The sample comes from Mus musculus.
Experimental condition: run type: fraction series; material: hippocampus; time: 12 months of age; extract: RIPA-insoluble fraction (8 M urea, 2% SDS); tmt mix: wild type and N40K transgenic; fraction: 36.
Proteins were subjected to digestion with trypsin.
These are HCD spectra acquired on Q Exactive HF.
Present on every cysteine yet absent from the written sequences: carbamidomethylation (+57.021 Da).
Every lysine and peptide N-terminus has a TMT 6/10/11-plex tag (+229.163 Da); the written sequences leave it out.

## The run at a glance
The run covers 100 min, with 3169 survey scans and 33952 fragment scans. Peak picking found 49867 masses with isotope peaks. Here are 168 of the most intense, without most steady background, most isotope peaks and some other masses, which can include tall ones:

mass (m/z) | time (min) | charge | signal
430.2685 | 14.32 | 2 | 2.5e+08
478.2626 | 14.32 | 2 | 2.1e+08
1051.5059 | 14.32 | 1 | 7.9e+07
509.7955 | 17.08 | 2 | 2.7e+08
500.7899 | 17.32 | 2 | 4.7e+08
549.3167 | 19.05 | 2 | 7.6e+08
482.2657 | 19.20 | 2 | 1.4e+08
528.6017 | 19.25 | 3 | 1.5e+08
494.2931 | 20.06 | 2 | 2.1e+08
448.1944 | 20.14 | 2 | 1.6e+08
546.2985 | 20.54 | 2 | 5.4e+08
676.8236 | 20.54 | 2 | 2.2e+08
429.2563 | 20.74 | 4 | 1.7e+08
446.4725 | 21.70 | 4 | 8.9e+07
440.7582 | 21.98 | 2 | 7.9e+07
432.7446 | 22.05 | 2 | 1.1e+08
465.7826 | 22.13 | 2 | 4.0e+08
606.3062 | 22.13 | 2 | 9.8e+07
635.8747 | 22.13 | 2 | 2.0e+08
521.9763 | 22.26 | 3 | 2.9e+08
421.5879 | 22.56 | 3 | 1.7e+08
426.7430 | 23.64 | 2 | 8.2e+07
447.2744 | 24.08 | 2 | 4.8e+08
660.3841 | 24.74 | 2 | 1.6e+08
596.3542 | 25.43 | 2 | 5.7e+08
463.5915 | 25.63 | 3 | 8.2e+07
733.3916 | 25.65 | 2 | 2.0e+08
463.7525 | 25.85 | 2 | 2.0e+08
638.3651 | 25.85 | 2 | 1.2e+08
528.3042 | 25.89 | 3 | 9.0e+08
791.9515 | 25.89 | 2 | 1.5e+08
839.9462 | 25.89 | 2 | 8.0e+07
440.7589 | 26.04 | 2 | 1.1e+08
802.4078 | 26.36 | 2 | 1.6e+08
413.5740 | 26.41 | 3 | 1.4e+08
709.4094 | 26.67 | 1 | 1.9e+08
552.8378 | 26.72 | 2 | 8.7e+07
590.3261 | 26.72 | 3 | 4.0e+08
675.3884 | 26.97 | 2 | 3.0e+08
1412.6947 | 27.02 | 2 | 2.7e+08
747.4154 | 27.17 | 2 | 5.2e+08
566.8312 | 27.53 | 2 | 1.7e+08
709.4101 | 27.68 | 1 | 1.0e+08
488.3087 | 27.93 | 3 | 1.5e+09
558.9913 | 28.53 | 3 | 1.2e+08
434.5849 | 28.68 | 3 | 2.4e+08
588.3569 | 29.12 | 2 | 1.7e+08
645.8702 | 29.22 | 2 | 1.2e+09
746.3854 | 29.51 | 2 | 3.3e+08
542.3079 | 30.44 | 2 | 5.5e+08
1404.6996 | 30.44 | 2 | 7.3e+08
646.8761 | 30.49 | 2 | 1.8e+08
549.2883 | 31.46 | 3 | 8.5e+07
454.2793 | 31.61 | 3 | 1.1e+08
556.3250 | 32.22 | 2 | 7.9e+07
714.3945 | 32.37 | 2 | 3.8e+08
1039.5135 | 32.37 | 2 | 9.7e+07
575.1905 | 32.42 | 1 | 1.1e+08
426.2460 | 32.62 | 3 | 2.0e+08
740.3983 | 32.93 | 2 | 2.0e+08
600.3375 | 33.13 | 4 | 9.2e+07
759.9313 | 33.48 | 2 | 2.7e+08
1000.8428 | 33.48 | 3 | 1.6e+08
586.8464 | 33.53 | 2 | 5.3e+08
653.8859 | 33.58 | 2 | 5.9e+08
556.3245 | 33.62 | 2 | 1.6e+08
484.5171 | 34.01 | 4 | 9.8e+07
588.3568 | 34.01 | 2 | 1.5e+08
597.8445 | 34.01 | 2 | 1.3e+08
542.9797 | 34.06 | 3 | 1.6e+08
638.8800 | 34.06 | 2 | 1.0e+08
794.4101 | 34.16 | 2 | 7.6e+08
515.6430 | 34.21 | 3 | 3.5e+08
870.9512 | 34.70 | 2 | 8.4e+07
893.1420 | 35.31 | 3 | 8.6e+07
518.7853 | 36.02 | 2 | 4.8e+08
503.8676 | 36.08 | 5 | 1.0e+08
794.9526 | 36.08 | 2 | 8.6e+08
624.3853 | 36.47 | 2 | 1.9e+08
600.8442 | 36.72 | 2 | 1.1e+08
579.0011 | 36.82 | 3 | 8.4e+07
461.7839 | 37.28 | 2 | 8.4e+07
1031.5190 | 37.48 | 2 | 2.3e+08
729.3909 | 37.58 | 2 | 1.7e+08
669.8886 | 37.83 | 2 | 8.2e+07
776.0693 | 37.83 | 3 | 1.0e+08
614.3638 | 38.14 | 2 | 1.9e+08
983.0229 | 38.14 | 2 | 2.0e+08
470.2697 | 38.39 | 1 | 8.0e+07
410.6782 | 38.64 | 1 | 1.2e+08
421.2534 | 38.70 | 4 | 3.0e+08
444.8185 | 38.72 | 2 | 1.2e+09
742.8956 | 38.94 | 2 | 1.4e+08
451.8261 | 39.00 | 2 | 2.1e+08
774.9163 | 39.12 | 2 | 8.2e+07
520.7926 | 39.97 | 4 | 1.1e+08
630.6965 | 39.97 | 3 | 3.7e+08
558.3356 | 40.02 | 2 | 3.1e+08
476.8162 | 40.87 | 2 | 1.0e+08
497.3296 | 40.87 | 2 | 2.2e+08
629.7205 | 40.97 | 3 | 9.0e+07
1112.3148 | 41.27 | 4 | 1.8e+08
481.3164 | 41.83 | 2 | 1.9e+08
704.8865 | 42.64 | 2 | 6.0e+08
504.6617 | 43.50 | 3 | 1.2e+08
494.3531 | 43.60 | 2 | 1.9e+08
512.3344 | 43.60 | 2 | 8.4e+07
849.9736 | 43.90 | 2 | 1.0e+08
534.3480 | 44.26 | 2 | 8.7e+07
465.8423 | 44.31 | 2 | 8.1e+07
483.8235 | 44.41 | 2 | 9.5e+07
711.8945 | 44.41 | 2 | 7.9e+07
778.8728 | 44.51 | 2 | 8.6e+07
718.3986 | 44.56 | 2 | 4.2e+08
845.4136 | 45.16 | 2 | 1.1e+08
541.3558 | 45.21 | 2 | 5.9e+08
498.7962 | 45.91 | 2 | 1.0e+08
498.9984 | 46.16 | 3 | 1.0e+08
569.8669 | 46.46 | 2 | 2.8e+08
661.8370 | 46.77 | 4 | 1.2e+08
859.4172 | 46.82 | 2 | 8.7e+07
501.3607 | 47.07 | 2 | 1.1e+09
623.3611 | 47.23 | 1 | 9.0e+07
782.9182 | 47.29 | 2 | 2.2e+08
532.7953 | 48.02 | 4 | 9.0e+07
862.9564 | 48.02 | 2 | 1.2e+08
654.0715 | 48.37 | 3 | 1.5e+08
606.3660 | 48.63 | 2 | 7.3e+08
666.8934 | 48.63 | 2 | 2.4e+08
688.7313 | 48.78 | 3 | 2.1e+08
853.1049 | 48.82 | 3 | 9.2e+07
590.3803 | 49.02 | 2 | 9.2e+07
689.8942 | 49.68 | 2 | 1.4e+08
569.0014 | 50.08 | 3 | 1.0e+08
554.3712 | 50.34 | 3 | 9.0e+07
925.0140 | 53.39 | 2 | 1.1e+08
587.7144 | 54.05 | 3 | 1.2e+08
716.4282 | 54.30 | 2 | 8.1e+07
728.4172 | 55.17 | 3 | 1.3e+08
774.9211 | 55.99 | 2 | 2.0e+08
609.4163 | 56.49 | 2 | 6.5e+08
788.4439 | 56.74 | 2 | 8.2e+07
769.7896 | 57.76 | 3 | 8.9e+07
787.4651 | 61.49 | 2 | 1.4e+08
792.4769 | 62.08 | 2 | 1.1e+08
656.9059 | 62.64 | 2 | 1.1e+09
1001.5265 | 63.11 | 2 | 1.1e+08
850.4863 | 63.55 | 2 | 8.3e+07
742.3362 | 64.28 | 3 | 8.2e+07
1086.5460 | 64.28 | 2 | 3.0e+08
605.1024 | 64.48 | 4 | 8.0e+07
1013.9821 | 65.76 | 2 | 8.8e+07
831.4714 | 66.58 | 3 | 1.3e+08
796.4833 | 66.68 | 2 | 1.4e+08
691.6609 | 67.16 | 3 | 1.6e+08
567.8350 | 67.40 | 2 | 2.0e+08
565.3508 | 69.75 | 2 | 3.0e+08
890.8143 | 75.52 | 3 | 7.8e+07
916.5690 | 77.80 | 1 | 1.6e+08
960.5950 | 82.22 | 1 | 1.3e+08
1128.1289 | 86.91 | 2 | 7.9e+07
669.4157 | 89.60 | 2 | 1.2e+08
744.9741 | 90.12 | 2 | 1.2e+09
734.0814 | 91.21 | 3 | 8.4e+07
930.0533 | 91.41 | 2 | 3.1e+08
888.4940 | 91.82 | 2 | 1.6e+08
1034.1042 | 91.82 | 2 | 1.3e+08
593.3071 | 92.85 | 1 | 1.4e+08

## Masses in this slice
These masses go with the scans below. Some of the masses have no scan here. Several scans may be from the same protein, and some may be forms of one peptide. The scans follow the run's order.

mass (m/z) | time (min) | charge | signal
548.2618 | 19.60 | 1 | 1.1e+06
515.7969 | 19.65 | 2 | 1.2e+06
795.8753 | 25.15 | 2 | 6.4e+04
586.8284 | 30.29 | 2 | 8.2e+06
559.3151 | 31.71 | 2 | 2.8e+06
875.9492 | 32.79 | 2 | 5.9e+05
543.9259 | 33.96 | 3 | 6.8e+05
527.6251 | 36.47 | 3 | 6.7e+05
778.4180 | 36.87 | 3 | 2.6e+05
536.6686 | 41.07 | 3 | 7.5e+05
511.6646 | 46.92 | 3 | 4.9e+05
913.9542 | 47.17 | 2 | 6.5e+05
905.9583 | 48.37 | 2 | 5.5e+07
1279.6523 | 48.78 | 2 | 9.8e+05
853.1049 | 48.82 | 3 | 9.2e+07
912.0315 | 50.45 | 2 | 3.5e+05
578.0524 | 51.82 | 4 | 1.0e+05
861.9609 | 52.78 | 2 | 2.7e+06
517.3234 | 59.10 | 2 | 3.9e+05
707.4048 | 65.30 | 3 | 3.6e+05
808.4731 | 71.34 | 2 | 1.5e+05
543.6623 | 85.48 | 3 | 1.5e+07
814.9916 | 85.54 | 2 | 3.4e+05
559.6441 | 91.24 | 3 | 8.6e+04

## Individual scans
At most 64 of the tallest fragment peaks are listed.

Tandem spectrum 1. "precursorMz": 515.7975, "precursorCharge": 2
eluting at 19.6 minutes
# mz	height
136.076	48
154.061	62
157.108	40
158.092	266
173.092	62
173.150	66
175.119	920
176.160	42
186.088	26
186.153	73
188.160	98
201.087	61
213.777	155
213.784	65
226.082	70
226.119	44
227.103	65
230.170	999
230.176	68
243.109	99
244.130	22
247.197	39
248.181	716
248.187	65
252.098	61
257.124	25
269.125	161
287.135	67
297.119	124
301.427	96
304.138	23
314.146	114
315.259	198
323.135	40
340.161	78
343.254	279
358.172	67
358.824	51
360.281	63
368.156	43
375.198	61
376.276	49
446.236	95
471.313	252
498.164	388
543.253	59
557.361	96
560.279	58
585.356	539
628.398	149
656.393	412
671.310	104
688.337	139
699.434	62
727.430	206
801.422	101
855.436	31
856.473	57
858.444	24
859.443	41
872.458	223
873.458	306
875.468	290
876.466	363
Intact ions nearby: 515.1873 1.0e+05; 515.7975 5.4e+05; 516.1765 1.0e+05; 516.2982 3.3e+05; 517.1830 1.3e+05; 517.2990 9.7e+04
Suggested sequence: LQNAAER, firm
Source protein: Cytoplasmic dynein 2 heavy chain 1 (Dync2h1, Q45VK7)
Ions assigned: 157.108 -> y1-H2O; 158.092 -> y1-NH3; 175.119 -> y1; 230.170 -> tag ion; 257.124 -> int NAA; 287.135 -> y2-NH3; 314.146 -> int QNA; 315.259 -> a1; 343.254 -> b1; 358.172 -> y3-NH3; 375.198 -> y3; 446.236 -> y4; 471.313 -> b2; 543.253 -> y5-NH3; 557.361 -> a3; 560.279 -> y5; 585.356 -> b3; 628.398 -> a4; 656.393 -> b4; 671.310 -> y6-NH3; 688.337 -> y6; 699.434 -> a5; 727.430 -> b5; 856.473 -> b6

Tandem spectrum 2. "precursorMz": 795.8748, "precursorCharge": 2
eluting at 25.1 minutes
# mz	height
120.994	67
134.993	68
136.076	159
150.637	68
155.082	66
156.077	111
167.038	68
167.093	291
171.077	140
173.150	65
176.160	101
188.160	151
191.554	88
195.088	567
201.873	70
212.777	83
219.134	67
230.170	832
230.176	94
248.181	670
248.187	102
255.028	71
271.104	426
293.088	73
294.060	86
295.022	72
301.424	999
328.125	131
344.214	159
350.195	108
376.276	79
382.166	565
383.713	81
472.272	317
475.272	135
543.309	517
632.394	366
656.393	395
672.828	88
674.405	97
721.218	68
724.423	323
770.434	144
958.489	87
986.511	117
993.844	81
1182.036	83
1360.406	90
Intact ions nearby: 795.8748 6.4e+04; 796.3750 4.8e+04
Suggested sequence: NQALNTDNYGHD, firm
Source protein: Spectrin alpha chain, non-erythrocytic 1 (Sptan1, P16546)
Ions assigned: 136.076 -> imm(Y); 230.170 -> tag ion; 271.104 -> y2; 328.125 -> y3; 344.214 -> b1; 472.272 -> b2; 543.309 -> b3; 656.393 -> b4; 770.434 -> b5; 986.511 -> b7

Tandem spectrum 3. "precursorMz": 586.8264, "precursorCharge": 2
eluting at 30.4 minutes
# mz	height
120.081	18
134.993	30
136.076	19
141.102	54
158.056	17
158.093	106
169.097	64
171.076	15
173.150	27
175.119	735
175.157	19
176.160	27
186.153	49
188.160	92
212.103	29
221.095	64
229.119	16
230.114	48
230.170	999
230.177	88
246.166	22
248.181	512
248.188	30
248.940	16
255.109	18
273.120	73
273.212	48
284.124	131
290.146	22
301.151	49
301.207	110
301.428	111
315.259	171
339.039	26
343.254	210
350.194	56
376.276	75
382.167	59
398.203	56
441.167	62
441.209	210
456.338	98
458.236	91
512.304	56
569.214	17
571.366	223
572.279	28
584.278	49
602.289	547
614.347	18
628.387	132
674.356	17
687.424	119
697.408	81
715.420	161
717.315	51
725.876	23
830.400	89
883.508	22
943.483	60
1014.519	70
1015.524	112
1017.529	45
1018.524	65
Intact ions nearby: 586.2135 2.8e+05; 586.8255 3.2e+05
Suggested sequence: IIDGSPADR, firm
Source protein: Membrane-associated guanylate kinase, WW and PDZ domain-containing protein 2 (Magi2, Q9WVQ1)
Ions assigned: 141.102 -> int PA-CO; 158.093 -> y1-NH3; 169.097 -> int PA; 175.119 -> y1; 229.119 -> int ID; 230.170 -> tag ion; 273.120 -> y2-NH3; 284.124 -> int PAD; 290.146 -> y2; 315.259 -> a1; 343.254 -> b1; 441.209 -> y4-NH3; 456.338 -> b2; 458.236 -> y4; 571.366 -> b3; 584.278 -> y6-H2O; 602.289 -> y6; 628.387 -> b4; 687.424 -> a5; 697.408 -> b5-H2O; 715.420 -> b5; 717.315 -> y7; 830.400 -> y8; 883.508 -> b7

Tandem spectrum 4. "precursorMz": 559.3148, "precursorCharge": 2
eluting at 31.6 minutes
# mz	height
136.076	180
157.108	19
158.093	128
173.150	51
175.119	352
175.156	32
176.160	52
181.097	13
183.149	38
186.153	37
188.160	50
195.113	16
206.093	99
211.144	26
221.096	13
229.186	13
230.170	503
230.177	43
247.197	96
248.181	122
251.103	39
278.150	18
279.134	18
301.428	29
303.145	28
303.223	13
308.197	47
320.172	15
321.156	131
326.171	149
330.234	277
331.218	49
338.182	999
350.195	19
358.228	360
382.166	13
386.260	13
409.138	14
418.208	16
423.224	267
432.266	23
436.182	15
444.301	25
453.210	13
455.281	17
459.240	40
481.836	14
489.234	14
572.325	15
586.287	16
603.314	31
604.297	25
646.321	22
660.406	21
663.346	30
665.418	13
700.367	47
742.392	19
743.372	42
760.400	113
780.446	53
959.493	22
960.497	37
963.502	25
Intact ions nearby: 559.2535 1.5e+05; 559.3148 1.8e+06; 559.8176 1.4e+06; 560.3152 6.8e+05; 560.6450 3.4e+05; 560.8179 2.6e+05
Suggested sequence: QPPLDYR, firm
Source protein: Membrane-associated guanylate kinase, WW and PDZ domain-containing protein 2 (Magi2, Q9WVQ1)
Ions assigned: 136.076 -> imm(Y); 157.108 -> y1-H2O; 158.093 -> y1-NH3; 175.119 -> y1; 183.149 -> int PL-CO; 195.113 -> int PP; 211.144 -> int PL; 230.170 -> tag ion; 308.197 -> int PPL; 320.172 -> y2-H2O; 321.156 -> y2-NH3; 326.171 -> int PLD; 330.234 -> a1; 338.182 -> y2; 358.228 -> b1; 423.224 -> int PPLD; 436.182 -> y3-NH3; 453.210 -> y3; 455.281 -> b2; 489.234 -> int PLDY; 586.287 -> int PPLDY; 646.321 -> y5-NH3; 663.346 -> y5; 665.418 -> b4; 742.392 -> y6-H2O; 743.372 -> y6-NH3; 760.400 -> y6; 780.446 -> b5

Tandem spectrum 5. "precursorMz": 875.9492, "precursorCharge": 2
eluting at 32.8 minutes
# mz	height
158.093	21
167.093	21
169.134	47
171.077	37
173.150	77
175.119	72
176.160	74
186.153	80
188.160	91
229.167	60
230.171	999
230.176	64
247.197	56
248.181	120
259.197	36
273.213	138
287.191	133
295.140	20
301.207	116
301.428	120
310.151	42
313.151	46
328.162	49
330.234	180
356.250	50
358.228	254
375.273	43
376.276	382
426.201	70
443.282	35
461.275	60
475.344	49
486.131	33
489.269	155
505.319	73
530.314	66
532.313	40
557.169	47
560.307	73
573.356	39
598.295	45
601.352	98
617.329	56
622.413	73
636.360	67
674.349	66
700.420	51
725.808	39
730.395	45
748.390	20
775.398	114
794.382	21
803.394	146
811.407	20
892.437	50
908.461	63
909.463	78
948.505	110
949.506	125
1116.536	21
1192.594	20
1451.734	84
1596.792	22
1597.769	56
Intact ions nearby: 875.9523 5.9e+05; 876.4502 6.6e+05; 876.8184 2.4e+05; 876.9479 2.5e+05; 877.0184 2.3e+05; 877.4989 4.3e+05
Suggested sequence: GAMAGGEPSQMEK, firm
Source protein: MAP7 domain-containing protein 2 (Map7d2, A2AG50)
Ions assigned: 230.171 -> tag ion; 259.197 -> a1; 287.191 -> b1; 295.140 -> int PSQ-H2O; 313.151 -> int PSQ; 330.234 -> a2; 358.228 -> b2; 376.276 -> y1; 461.275 -> a3; 489.269 -> b3; 505.319 -> y2; 532.313 -> a4; 560.307 -> b4; 617.329 -> b5; 636.360 -> y3; 674.349 -> b6; 775.398 -> a7; 803.394 -> b7; 948.505 -> y6; 949.506 -> y6 isotope

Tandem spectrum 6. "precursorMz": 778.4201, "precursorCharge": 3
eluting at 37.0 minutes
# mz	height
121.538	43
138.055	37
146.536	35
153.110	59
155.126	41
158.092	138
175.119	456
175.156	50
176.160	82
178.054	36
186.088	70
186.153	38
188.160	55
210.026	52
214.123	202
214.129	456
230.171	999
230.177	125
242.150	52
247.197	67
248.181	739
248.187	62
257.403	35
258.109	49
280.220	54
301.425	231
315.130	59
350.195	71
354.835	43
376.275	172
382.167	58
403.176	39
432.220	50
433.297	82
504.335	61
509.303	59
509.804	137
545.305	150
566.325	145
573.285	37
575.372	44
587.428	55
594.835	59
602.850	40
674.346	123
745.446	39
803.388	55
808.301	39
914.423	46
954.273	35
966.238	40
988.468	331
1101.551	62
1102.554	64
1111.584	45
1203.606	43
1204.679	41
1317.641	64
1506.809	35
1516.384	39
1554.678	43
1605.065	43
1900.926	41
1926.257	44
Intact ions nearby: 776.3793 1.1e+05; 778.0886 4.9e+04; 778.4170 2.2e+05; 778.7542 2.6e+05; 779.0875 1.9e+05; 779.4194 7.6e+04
Suggested sequence: KLSDDNTIGQEEIQQ[+0.9840]R, fair / KLSDDNTIGQEEIQ[+0.9840]QR, speculative
Source protein: Spectrin alpha chain, non-erythrocytic 1 (Sptan1, P16546)
Ions assigned (best match): 158.092 -> y1-NH3; 175.119 -> y1; 230.171 -> tag ion; 315.130 -> int GQE; 432.220 -> y3; 509.303 -> b5 2+; 545.305 -> y4; 566.325 -> b6 2+; 587.428 -> b1; 674.346 -> y5; 803.388 -> y6; 914.423 -> y7-NH3; 988.468 -> y8; 1101.551 -> y9; 1102.554 -> y9 isotope

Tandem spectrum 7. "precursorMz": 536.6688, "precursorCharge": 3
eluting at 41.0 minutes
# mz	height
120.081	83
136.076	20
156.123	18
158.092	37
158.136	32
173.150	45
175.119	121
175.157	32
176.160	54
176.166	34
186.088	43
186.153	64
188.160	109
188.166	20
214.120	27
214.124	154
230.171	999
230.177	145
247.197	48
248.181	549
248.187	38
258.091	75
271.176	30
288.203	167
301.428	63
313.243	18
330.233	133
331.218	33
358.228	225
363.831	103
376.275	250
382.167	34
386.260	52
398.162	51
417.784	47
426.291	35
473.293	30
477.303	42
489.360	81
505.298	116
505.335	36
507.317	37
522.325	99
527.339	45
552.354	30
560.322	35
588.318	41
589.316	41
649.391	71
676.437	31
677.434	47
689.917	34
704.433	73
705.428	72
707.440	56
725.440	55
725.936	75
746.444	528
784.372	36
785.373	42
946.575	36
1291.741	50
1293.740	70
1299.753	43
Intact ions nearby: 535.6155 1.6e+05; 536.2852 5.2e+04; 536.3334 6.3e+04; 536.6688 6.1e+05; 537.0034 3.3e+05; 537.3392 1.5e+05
Suggested sequence: QFKPCIK, firm
Source protein: F-box/LRR-repeat protein 4 (Fbxl4, Q8BH70)
Ions assigned: 120.081 -> imm(F); 230.171 -> tag ion; 330.233 -> a1; 358.228 -> b1; 376.275 -> y1; 477.303 -> a2; 489.360 -> y2; 505.298 -> b2; 552.354 -> y5 2+; 560.322 -> b5 2+; 649.391 -> y3; 746.444 -> y4

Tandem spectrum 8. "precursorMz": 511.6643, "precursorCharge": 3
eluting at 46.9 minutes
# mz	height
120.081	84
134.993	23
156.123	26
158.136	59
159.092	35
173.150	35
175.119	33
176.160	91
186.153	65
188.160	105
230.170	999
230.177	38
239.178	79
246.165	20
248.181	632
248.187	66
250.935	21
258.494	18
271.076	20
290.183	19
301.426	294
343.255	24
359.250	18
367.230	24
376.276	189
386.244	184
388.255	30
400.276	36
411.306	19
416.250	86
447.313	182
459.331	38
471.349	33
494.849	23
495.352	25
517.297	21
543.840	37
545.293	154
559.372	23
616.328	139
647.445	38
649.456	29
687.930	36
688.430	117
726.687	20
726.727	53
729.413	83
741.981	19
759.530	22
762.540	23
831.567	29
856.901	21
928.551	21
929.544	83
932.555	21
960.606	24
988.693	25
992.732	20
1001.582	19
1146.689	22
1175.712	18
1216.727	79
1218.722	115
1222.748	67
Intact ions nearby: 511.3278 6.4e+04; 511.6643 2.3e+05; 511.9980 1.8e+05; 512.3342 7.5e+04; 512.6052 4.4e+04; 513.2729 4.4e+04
Suggested sequence: WEALKAK, firm
Source protein: Spectrin alpha chain, non-erythrocytic 1 (Sptan1, P16546)
Ions assigned: 159.092 -> imm(W); 230.170 -> tag ion; 359.250 -> y1-NH3; 376.276 -> y1; 388.255 -> a1; 416.250 -> b1; 447.313 -> y2; 459.331 -> y4 2+; 494.849 -> y5 2+; 495.352 -> y5 2+ isotope; 517.297 -> a2; 543.840 -> b5 2+; 545.293 -> b2; 559.372 -> y6 2+; 616.328 -> b3; 729.413 -> b4; 988.693 -> y5

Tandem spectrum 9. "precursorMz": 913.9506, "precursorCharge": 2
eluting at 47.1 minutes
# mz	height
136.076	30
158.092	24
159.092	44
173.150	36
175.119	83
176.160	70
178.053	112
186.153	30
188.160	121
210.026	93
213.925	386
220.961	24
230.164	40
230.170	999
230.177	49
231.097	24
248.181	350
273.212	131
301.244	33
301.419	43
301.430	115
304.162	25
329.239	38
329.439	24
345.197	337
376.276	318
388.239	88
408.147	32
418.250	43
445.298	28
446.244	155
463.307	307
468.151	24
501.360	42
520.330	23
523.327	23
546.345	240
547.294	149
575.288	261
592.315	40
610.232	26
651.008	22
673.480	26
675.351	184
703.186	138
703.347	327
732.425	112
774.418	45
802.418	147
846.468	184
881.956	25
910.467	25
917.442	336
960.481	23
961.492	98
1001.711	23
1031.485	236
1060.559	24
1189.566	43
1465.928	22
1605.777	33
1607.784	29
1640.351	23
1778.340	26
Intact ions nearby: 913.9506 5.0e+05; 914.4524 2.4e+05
Suggested sequence: DTEQVDNWM[+15.9949]SK, good
Source protein: Spectrin alpha chain, non-erythrocytic 1 (Sptan1, P16546)
Ions assigned: 159.092 -> imm(W); 230.170 -> tag ion; 345.197 -> b1; 376.276 -> y1; 418.250 -> a2; 445.298 -> y2-H2O; 446.244 -> b2; 463.307 -> y2; 546.345 -> y3-CH4SO; 547.294 -> a3; 575.288 -> b3; 675.351 -> a4; 703.347 -> b4; 732.425 -> y4-CH4SO; 774.418 -> a5; 802.418 -> b5; 846.468 -> y5-CH4SO; 881.956 -> parent-CH4SO 2+; 910.467 -> y5; 917.442 -> b6; 961.492 -> y6-CH4SO; 1031.485 -> b7; 1060.559 -> y7-CH4SO

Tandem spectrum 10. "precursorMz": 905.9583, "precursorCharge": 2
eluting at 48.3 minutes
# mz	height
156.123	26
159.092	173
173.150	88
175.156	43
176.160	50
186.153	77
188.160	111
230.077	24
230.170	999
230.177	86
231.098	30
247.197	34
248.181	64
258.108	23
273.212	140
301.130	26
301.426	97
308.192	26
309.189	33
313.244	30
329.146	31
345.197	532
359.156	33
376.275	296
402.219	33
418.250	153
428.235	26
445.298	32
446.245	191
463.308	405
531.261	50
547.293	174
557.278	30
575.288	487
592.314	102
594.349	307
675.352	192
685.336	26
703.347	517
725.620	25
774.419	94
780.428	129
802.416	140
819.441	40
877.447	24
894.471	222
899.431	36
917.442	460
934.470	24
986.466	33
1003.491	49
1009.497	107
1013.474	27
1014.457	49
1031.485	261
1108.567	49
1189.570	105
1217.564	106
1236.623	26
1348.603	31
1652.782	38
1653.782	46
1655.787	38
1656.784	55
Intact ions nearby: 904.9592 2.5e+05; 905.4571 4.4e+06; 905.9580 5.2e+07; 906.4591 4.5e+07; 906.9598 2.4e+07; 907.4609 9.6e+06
Against scan 9, the neutral mass is about 15.98 Da lighter. The peaks in common include that scan's b2, b3, b4, b5, b6, b7, y1 and y2. Moved by the same mass: scan 9's y5 to 894.471.
Suggested sequence: DTEQVDNWMSK, firm
Source protein: Spectrin alpha chain, non-erythrocytic 1 (Sptan1, P16546)
Ions assigned: 159.092 -> imm(W); 230.077 -> int DN; 230.170 -> tag ion; 231.098 -> int TE; 258.108 -> int EQ; 301.130 -> int NW; 329.146 -> int VDN; 345.197 -> b1; 359.156 -> int TEQ; 376.275 -> y1; 418.250 -> a2; 428.235 -> b2-H2O; 445.298 -> y2-H2O; 446.245 -> b2; 463.308 -> y2; 547.293 -> a3; 557.278 -> b3-H2O; 575.288 -> b3; 594.349 -> y3; 675.352 -> a4; 685.336 -> b4-H2O; 703.347 -> b4; 774.419 -> a5; 780.428 -> y4; 802.416 -> b5; 877.447 -> y5-NH3; 894.471 -> y5; 899.431 -> b6-H2O; 917.442 -> b6; 1003.491 -> a7; 1009.497 -> y6; 1013.474 -> b7-H2O; 1014.457 -> b7-NH3; 1031.485 -> b7; 1108.567 -> y7; 1189.570 -> a8; 1217.564 -> b8; 1236.623 -> y8; 1348.603 -> b9

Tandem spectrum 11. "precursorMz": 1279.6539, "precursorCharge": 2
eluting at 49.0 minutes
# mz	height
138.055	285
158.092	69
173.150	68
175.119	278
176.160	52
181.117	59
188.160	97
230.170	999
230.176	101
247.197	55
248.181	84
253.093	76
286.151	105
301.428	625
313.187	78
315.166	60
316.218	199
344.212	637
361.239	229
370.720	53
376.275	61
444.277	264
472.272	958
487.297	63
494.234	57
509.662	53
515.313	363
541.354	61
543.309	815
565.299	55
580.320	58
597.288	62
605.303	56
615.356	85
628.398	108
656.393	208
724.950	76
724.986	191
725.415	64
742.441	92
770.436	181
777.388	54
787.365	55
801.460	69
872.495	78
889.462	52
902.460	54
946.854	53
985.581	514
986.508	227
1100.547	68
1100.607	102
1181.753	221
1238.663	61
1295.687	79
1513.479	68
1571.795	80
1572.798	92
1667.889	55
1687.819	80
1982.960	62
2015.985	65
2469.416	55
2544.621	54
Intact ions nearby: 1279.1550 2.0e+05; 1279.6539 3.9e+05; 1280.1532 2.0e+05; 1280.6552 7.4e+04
Suggested sequence: NQALNTDNYGHDLASVQALQR as its M+1 isotope, firm
Source protein: Spectrin alpha chain, non-erythrocytic 1 (Sptan1, P16546)
Ions assigned: 158.092 -> y1-NH3; 175.119 -> y1; 230.170 -> tag ion; 253.093 -> int HD; 286.151 -> y2-NH3; 313.187 -> int QAL; 315.166 -> int SVQ; 316.218 -> a1; 344.212 -> b1; 444.277 -> a2; 472.272 -> b2; 487.297 -> y4; 515.313 -> a3; 543.309 -> b3; 615.356 -> y5; 628.398 -> a4; 656.393 -> b4; 742.441 -> a5; 770.436 -> b5; 777.388 -> y14-H2O 2+; 801.460 -> y7; 872.495 -> y8; 985.581 -> y9; 986.508 -> b7; 1100.547 -> b8; 1100.607 -> y10; 1571.795 -> y14; 1572.798 -> y14 isotope

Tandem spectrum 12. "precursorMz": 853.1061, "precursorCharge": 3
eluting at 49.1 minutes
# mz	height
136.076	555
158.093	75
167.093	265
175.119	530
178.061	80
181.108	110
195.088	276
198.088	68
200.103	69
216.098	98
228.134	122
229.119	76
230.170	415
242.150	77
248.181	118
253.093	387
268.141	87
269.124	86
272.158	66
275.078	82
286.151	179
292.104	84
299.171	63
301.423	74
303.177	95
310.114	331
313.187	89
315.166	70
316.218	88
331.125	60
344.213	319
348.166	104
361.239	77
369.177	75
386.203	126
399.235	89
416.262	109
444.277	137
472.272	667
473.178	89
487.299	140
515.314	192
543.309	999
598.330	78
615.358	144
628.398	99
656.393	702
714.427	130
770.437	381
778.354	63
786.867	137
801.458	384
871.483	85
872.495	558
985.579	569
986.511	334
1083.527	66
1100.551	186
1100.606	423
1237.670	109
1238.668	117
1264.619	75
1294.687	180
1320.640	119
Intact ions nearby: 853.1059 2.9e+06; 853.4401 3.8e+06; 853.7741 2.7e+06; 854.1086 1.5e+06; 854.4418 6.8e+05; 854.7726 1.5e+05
Against scan 2, this peptide measures about 966.56 Da heavier. The peaks in common include that scan's b1, b2, b3, b4, b5 and b7. Shifted by that mass: scan 2's y2 to 1237.670 (y11 here), y3 to 1294.687 (y12 here).
Suggested sequence: NQALNTDNYGHDLASVQALQR, firm
Source protein: Spectrin alpha chain, non-erythrocytic 1 (Sptan1, P16546)
Ions assigned: 136.076 -> imm(Y); 158.093 -> y1-NH3; 167.093 -> int GH-CO; 175.119 -> y1; 195.088 -> int GH; 198.088 -> int NT-H2O; 200.103 -> int QA; 216.098 -> int NT; 228.134 -> int LN; 229.119 -> int DL; 230.170 -> tag ion; 242.150 -> int LQ; 253.093 -> int HD; 272.158 -> int LAS; 286.151 -> y2-NH3; 299.171 -> int ALN; 303.177 -> y2; 310.114 -> int GHD; 313.187 -> int QAL; 315.166 -> int SVQ; 316.218 -> a1; 331.125 -> int NTD; 344.213 -> b1; 386.203 -> int ASVQ; 399.235 -> y3-NH3; 416.262 -> y3; 444.277 -> a2; 472.272 -> b2; 473.178 -> int YGHD; 487.299 -> y4; 515.314 -> a3; 543.309 -> b3; 598.330 -> y5-NH3; 615.358 -> y5; 628.398 -> a4; 656.393 -> b4; 714.427 -> y6; 770.437 -> b5; 778.354 -> b12-NH3 2+; 786.867 -> b12 2+; 801.458 -> y7; 871.483 -> b6; 872.495 -> y8; 985.579 -> y9; 986.511 -> b7; 1083.527 -> b8-NH3; 1100.551 -> b8; 1100.606 -> y10; 1237.670 -> y11; 1238.668 -> y11 isotope; 1294.687 -> y12; 1320.640 -> b10

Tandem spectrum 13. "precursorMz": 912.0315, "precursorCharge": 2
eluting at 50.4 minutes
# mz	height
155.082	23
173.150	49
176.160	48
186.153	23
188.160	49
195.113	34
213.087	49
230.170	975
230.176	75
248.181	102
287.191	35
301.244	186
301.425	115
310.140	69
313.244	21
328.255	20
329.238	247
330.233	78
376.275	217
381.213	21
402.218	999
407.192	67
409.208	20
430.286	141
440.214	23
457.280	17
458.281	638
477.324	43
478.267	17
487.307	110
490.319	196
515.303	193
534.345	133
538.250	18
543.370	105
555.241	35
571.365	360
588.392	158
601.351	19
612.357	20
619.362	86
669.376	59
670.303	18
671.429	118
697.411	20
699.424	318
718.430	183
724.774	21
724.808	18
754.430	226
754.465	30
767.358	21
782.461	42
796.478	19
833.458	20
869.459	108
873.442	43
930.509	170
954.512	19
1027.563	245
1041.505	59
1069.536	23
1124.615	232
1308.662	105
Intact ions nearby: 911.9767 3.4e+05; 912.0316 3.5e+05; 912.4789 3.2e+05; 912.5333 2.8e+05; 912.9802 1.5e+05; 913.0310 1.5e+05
Suggested sequence: VELQPPPDVENK, good
Source protein: MAP7 domain-containing protein 2 (Map7d2, A2AG50)
Ions assigned: 195.113 -> int PP; 213.087 -> int PD; 230.170 -> tag ion; 301.244 -> a1; 310.140 -> int PPD; 329.238 -> b1; 376.275 -> y1; 407.192 -> int PPPD; 409.208 -> int PPDV; 430.286 -> a2; 458.281 -> b2; 490.319 -> y2; 538.250 -> int PPDVE; 543.370 -> a3; 555.241 -> int PDVEN; 571.365 -> b3; 601.351 -> y3-H2O; 619.362 -> y3; 671.429 -> a4; 699.424 -> b4; 718.430 -> y4; 796.478 -> b5; 833.458 -> y5; 930.509 -> y6; 1027.563 -> y7; 1124.615 -> y8

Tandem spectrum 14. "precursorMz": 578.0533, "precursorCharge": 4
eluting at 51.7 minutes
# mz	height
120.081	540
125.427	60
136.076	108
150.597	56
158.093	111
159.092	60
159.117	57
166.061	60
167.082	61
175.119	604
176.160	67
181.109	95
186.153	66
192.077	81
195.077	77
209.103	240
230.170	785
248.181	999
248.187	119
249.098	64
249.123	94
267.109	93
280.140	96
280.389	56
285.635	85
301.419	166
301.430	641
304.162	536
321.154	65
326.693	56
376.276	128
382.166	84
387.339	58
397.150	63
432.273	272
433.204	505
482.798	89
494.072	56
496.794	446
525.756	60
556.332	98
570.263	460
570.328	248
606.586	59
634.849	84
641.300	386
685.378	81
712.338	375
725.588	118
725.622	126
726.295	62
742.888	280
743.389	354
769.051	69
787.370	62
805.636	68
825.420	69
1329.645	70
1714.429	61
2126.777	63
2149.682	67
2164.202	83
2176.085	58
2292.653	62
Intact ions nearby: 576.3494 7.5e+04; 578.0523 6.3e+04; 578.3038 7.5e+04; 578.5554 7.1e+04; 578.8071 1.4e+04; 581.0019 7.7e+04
Suggested sequence: KFEEFQ[+0.9840]TDLAAHEER, firm
Source protein: Spectrin alpha chain, non-erythrocytic 1 (Sptan1, P16546)
Ions assigned: 120.081 -> imm(F); 158.093 -> y1-NH3; 175.119 -> y1; 181.109 -> int AH-CO; 209.103 -> int AH; 230.170 -> tag ion; 249.098 -> int HE-H2O; 267.109 -> int HE; 280.140 -> int AAH; 285.635 -> y4 2+; 304.162 -> y2; 321.154 -> y5 2+; 432.273 -> b3 2+; 433.204 -> y3; 496.794 -> b4 2+; 570.263 -> y4; 570.328 -> b5 2+; 634.849 -> b6 2+; 641.300 -> y5; 685.378 -> b7 2+; 712.338 -> y6; 742.888 -> b8 2+; 743.389 -> b8 2+ isotope; 825.420 -> y7

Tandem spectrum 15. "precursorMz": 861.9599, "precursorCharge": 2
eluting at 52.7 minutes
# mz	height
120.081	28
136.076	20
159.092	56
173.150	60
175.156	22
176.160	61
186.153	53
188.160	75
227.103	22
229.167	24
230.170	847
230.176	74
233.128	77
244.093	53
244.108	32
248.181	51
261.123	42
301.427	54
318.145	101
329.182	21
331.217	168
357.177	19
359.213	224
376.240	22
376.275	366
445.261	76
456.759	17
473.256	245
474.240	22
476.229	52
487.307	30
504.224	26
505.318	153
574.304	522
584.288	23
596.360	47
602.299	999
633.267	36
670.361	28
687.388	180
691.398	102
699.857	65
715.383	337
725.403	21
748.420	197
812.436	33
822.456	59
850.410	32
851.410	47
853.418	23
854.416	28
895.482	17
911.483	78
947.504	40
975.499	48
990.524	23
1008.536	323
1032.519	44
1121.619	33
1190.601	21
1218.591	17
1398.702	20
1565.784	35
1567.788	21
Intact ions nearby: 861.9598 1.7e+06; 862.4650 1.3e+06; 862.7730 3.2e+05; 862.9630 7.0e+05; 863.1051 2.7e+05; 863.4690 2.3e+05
Suggested sequence: ENELPYGWEK, firm
Source protein: Membrane-associated guanylate kinase, WW and PDZ domain-containing protein 2 (Magi2, Q9WVQ1)
Ions assigned: 136.076 -> imm(Y); 159.092 -> imm(W); 230.170 -> tag ion; 233.128 -> int PY-CO; 244.093 -> int NE; 244.108 -> int GW; 261.123 -> int PY; 318.145 -> int PYG; 331.217 -> a1; 357.177 -> int NEL; 359.213 -> b1; 376.275 -> y1; 445.261 -> a2; 473.256 -> b2; 487.307 -> y2-H2O; 504.224 -> int PYGW; 505.318 -> y2; 574.304 -> a3; 584.288 -> b3-H2O; 602.299 -> b3; 633.267 -> int PYGWE; 687.388 -> a4; 691.398 -> y3; 715.383 -> b4; 748.420 -> y4; 812.436 -> b5; 911.483 -> y5; 947.504 -> a6; 975.499 -> b6; 990.524 -> y6-H2O; 1008.536 -> y6; 1032.519 -> b7; 1121.619 -> y7; 1190.601 -> a8; 1218.591 -> b8

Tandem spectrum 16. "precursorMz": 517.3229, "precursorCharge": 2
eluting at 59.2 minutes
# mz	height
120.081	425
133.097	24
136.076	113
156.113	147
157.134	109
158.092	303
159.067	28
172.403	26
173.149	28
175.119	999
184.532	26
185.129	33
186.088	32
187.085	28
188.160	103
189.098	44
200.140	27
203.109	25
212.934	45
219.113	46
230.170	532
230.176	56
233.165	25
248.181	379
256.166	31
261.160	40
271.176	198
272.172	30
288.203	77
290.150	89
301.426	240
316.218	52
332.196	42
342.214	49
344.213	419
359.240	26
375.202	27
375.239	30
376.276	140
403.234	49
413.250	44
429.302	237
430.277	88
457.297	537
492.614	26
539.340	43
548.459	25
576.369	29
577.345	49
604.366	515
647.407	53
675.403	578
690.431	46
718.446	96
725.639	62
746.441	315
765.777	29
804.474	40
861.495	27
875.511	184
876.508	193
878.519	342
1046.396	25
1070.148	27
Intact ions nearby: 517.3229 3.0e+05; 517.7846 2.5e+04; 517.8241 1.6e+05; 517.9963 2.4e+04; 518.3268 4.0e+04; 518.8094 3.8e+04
Suggested sequence: NLFAALR, firm
Source protein: Cilia- and flagella-associated protein 141 (Cfap141, Q9D9D9)
Ions assigned: 120.081 -> imm(F); 157.134 -> int AL-CO; 158.092 -> y1-NH3; 175.119 -> y1; 185.129 -> int AL; 219.113 -> int FA; 230.170 -> tag ion; 233.165 -> int LF-CO; 256.166 -> int AAL; 261.160 -> int LF; 271.176 -> y2-NH3; 288.203 -> y2; 290.150 -> int FAA; 316.218 -> a1; 332.196 -> int LFA; 342.214 -> y3-NH3; 344.213 -> b1; 359.240 -> y3; 403.234 -> int LFAA; 413.250 -> y4-NH3; 429.302 -> a2; 430.277 -> y4; 457.297 -> b2; 576.369 -> a3; 577.345 -> y5; 604.366 -> b3; 647.407 -> a4; 675.403 -> b4; 690.431 -> y6; 718.446 -> a5; 746.441 -> b5

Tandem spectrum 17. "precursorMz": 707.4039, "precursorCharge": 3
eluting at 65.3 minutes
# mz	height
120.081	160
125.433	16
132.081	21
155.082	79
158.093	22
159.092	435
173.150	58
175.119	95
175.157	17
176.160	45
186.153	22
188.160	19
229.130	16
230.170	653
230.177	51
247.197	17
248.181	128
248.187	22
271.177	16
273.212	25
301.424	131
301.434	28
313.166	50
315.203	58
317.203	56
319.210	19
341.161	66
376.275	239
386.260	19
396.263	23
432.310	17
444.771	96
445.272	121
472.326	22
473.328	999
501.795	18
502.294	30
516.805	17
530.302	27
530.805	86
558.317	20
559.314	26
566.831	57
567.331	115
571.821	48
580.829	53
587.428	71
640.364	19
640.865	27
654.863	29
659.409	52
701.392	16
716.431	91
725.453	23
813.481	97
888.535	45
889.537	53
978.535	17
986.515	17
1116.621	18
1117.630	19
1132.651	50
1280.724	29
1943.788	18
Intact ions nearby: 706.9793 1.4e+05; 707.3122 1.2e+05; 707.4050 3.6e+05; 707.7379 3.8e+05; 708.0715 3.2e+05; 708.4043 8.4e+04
Suggested sequence: KWDNGTFPGWPK, firm
Source protein: Splicing factor 3A subunit 3 (Sf3a3, Q9D554)
Ions assigned: 120.081 -> imm(F); 155.082 -> int PG; 159.092 -> imm(W); 230.170 -> tag ion; 341.161 -> int PGW; 376.275 -> y1; 444.771 -> b3 2+; 473.328 -> y2; 501.795 -> b4 2+; 530.302 -> b5 2+; 571.821 -> b6-H2O 2+; 580.829 -> b6 2+; 587.428 -> b1; 659.409 -> y3; 701.392 -> parent-H2O 3+; 716.431 -> y4; 813.481 -> y5; 888.535 -> b3

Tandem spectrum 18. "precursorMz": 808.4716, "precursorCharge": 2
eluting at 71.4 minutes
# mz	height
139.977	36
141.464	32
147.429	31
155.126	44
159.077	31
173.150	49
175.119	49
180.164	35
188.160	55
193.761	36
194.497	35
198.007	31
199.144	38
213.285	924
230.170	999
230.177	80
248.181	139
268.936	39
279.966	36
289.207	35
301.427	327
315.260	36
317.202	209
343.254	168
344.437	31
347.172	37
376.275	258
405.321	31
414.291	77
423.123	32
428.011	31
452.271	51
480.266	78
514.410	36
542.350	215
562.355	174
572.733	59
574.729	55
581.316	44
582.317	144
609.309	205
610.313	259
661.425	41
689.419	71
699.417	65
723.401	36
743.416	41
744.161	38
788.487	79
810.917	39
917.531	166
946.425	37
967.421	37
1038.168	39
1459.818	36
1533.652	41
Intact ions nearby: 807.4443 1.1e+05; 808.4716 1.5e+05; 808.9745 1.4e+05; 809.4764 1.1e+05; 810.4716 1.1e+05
Suggested sequence: LAQFVEHWK, firm
Source protein: Spectrin alpha chain, non-erythrocytic 1 (Sptan1, P16546)
Ions assigned: 230.170 -> tag ion; 315.260 -> a1; 343.254 -> b1; 347.172 -> int AQF; 376.275 -> y1; 414.291 -> b2; 542.350 -> b3; 562.355 -> y2; 661.425 -> a4; 689.419 -> b4; 699.417 -> y3; 788.487 -> b5; 917.531 -> b6

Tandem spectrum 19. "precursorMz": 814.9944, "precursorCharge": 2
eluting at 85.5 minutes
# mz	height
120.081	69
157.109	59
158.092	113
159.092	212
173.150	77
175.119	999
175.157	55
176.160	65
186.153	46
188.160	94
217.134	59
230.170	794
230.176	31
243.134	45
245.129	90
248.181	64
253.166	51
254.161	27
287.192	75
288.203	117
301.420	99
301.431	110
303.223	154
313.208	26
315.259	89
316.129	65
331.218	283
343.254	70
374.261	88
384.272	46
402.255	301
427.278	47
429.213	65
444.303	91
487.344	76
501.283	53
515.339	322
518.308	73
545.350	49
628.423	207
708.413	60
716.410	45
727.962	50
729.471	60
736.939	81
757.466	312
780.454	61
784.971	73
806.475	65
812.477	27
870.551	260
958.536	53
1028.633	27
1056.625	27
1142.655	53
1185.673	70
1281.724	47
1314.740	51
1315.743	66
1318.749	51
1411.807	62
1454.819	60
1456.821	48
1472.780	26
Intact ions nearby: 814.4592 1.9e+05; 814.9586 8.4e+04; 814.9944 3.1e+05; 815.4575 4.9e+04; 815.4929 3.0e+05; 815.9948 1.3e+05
Suggested sequence: TALLELWELRR, good
Source protein: Spectrin alpha chain, non-erythrocytic 1 (Sptan1, P16546)
Ions assigned: 157.109 -> y1-H2O; 158.092 -> y1-NH3; 159.092 -> imm(W); 175.119 -> y1; 230.170 -> tag ion; 243.134 -> int LE; 303.223 -> a1; 313.208 -> y2-H2O; 316.129 -> int WE; 331.218 -> b1; 374.261 -> a2; 402.255 -> b2; 427.278 -> y3-NH3; 429.213 -> int ELW; 444.303 -> y3; 487.344 -> a3; 501.283 -> y7 2+; 515.339 -> b3; 628.423 -> b4; 729.471 -> a5; 757.466 -> b5; 806.475 -> parent-NH3 2+; 870.551 -> b6; 1028.633 -> a7; 1056.625 -> b7; 1185.673 -> b8; 1281.724 -> y10-NH3

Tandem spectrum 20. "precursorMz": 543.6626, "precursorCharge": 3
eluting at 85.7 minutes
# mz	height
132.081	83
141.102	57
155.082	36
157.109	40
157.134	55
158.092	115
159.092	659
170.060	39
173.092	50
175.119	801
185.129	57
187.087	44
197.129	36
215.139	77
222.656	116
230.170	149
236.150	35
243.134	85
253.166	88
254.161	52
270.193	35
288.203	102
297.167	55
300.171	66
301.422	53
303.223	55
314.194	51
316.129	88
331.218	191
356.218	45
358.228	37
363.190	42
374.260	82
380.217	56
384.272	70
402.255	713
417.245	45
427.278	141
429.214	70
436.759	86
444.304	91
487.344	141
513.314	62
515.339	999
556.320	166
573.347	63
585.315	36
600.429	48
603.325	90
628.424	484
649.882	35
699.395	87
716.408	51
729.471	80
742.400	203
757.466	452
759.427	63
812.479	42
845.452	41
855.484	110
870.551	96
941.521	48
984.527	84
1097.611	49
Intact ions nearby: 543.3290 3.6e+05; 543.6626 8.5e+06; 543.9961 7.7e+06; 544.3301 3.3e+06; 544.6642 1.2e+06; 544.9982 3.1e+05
Same neutral mass as scan 19, at another charge and at about the same time. Shared peaks include that scan's b1, b2, b3, b4, b5, b6, y1 and y3.
Suggested sequence: TALLELWELRR, firm
Source protein: Spectrin alpha chain, non-erythrocytic 1 (Sptan1, P16546)
Ions assigned: 157.109 -> y1-H2O; 157.134 -> int AL-CO; 158.092 -> y1-NH3; 159.092 -> imm(W); 175.119 -> y1; 185.129 -> int AL; 215.139 -> int LE-CO; 222.656 -> y3 2+; 230.170 -> tag ion; 243.134 -> int LE; 270.193 -> int LR; 300.171 -> int LW; 303.223 -> a1; 314.194 -> y2-NH3; 316.129 -> int WE; 331.218 -> b1; 356.218 -> int LLE; 374.260 -> a2; 380.217 -> y5 2+; 402.255 -> b2; 427.278 -> y3-NH3; 429.214 -> int ELW; 436.759 -> y6 2+; 444.304 -> y3; 487.344 -> a3; 515.339 -> b3; 556.320 -> y4-NH3; 573.347 -> y4; 585.315 -> int WELR; 600.429 -> a4; 628.424 -> b4; 649.882 -> y10 2+; 729.471 -> a5; 742.400 -> y5-NH3; 757.466 -> b5; 759.427 -> y5; 855.484 -> y6-NH3; 870.551 -> b6; 984.527 -> y7-NH3; 1097.611 -> y8-NH3

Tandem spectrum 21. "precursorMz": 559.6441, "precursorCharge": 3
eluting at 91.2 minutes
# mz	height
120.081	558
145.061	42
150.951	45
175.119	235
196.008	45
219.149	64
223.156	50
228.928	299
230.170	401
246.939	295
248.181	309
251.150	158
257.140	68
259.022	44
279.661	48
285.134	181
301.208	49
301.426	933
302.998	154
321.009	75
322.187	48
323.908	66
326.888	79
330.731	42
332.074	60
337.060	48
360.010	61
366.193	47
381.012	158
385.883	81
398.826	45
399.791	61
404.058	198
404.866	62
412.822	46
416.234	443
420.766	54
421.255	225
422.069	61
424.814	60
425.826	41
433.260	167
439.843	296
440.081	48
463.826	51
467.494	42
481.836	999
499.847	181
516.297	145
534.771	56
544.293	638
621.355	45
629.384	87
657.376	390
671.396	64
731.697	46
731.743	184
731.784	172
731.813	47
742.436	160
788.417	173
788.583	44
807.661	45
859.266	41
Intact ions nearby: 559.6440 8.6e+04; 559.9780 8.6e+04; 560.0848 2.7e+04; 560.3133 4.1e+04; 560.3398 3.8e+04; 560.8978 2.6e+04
Suggested sequence: ADQLMFALHFVR, firm
Source protein: Cytoplasmic dynein 2 heavy chain 1 (Dync2h1, Q45VK7)
Ions assigned: 120.081 -> imm(F); 175.119 -> y1; 230.170 -> tag ion; 279.661 -> y4 2+; 301.208 -> b1; 322.187 -> int ALH; 416.234 -> b2; 421.255 -> y3; 516.297 -> a3; 544.293 -> b3; 629.384 -> a4; 657.376 -> b4; 671.396 -> y5; 742.436 -> y6; 788.417 -> b5

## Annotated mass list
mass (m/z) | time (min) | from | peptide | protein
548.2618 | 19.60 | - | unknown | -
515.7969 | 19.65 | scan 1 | LQNAAER | Dync2h1
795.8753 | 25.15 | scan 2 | NQALNTDNYGHD | Sptan1
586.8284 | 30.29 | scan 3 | IIDGSPADR | Magi2
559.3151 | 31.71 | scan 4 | QPPLDYR | Magi2
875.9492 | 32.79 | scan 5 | GAMAGGEPSQMEK | Map7d2
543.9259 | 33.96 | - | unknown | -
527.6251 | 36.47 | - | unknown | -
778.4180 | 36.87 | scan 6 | KLSDDNTIGQEEIQQ[+0.9840]R (site uncertain) | Sptan1
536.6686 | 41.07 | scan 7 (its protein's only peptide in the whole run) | QFKPCIK | Fbxl4 (rests on one peptide)
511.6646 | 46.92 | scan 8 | WEALKAK | Sptan1
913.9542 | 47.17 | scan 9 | DTEQVDNWM[+15.9949]SK | Sptan1
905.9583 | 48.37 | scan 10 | DTEQVDNWMSK | Sptan1
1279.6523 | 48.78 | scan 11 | NQALNTDNYGHDLASVQALQR as its M+1 isotope | Sptan1
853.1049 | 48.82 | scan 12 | NQALNTDNYGHDLASVQALQR | Sptan1
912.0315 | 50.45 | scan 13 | VELQPPPDVENK | Map7d2
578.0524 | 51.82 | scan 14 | KFEEFQ[+0.9840]TDLAAHEER | Sptan1
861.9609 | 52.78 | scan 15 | ENELPYGWEK | Magi2
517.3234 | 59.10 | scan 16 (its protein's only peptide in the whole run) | NLFAALR | Cfap141 (rests on one peptide)
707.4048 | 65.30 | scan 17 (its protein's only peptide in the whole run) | KWDNGTFPGWPK | Sf3a3 (rests on one peptide)
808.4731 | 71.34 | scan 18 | LAQFVEHWK | Sptan1
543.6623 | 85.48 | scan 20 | TALLELWELRR | Sptan1
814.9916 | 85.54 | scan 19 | TALLELWELRR | Sptan1
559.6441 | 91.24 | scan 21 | ADQLMFALHFVR | Dync2h1

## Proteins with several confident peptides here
- Scans 1 and 21: 2 peptides of Cytoplasmic dynein 2 heavy chain 1 (Dync2h1, Q45VK7). These scans cover residues 678-684 and 3565-3576 of its 4306 residues.
- Scans 2, 6, 8, 9, 10, 11, 12, 14, 18, 19 and 20: 8 peptides of Spectrin alpha chain, non-erythrocytic 1 (Sptan1, P16546). These scans cover residues 190-204, 450-460, 475-485, 872-878, 1253-1273 and 1829-1853 of its 2472 residues.
- Scans 3, 4 and 15: 3 peptides of Membrane-associated guanylate kinase, WW and PDZ domain-containing protein 2 (Magi2, Q9WVQ1). These scans cover residues 346-355, 956-964 and 1093-1099 of its 1275 residues.
- Scans 5 and 13: 2 peptides of MAP7 domain-containing protein 2 (Map7d2, A2AG50). These scans cover residues 286-298 and 613-624 of its 781 residues.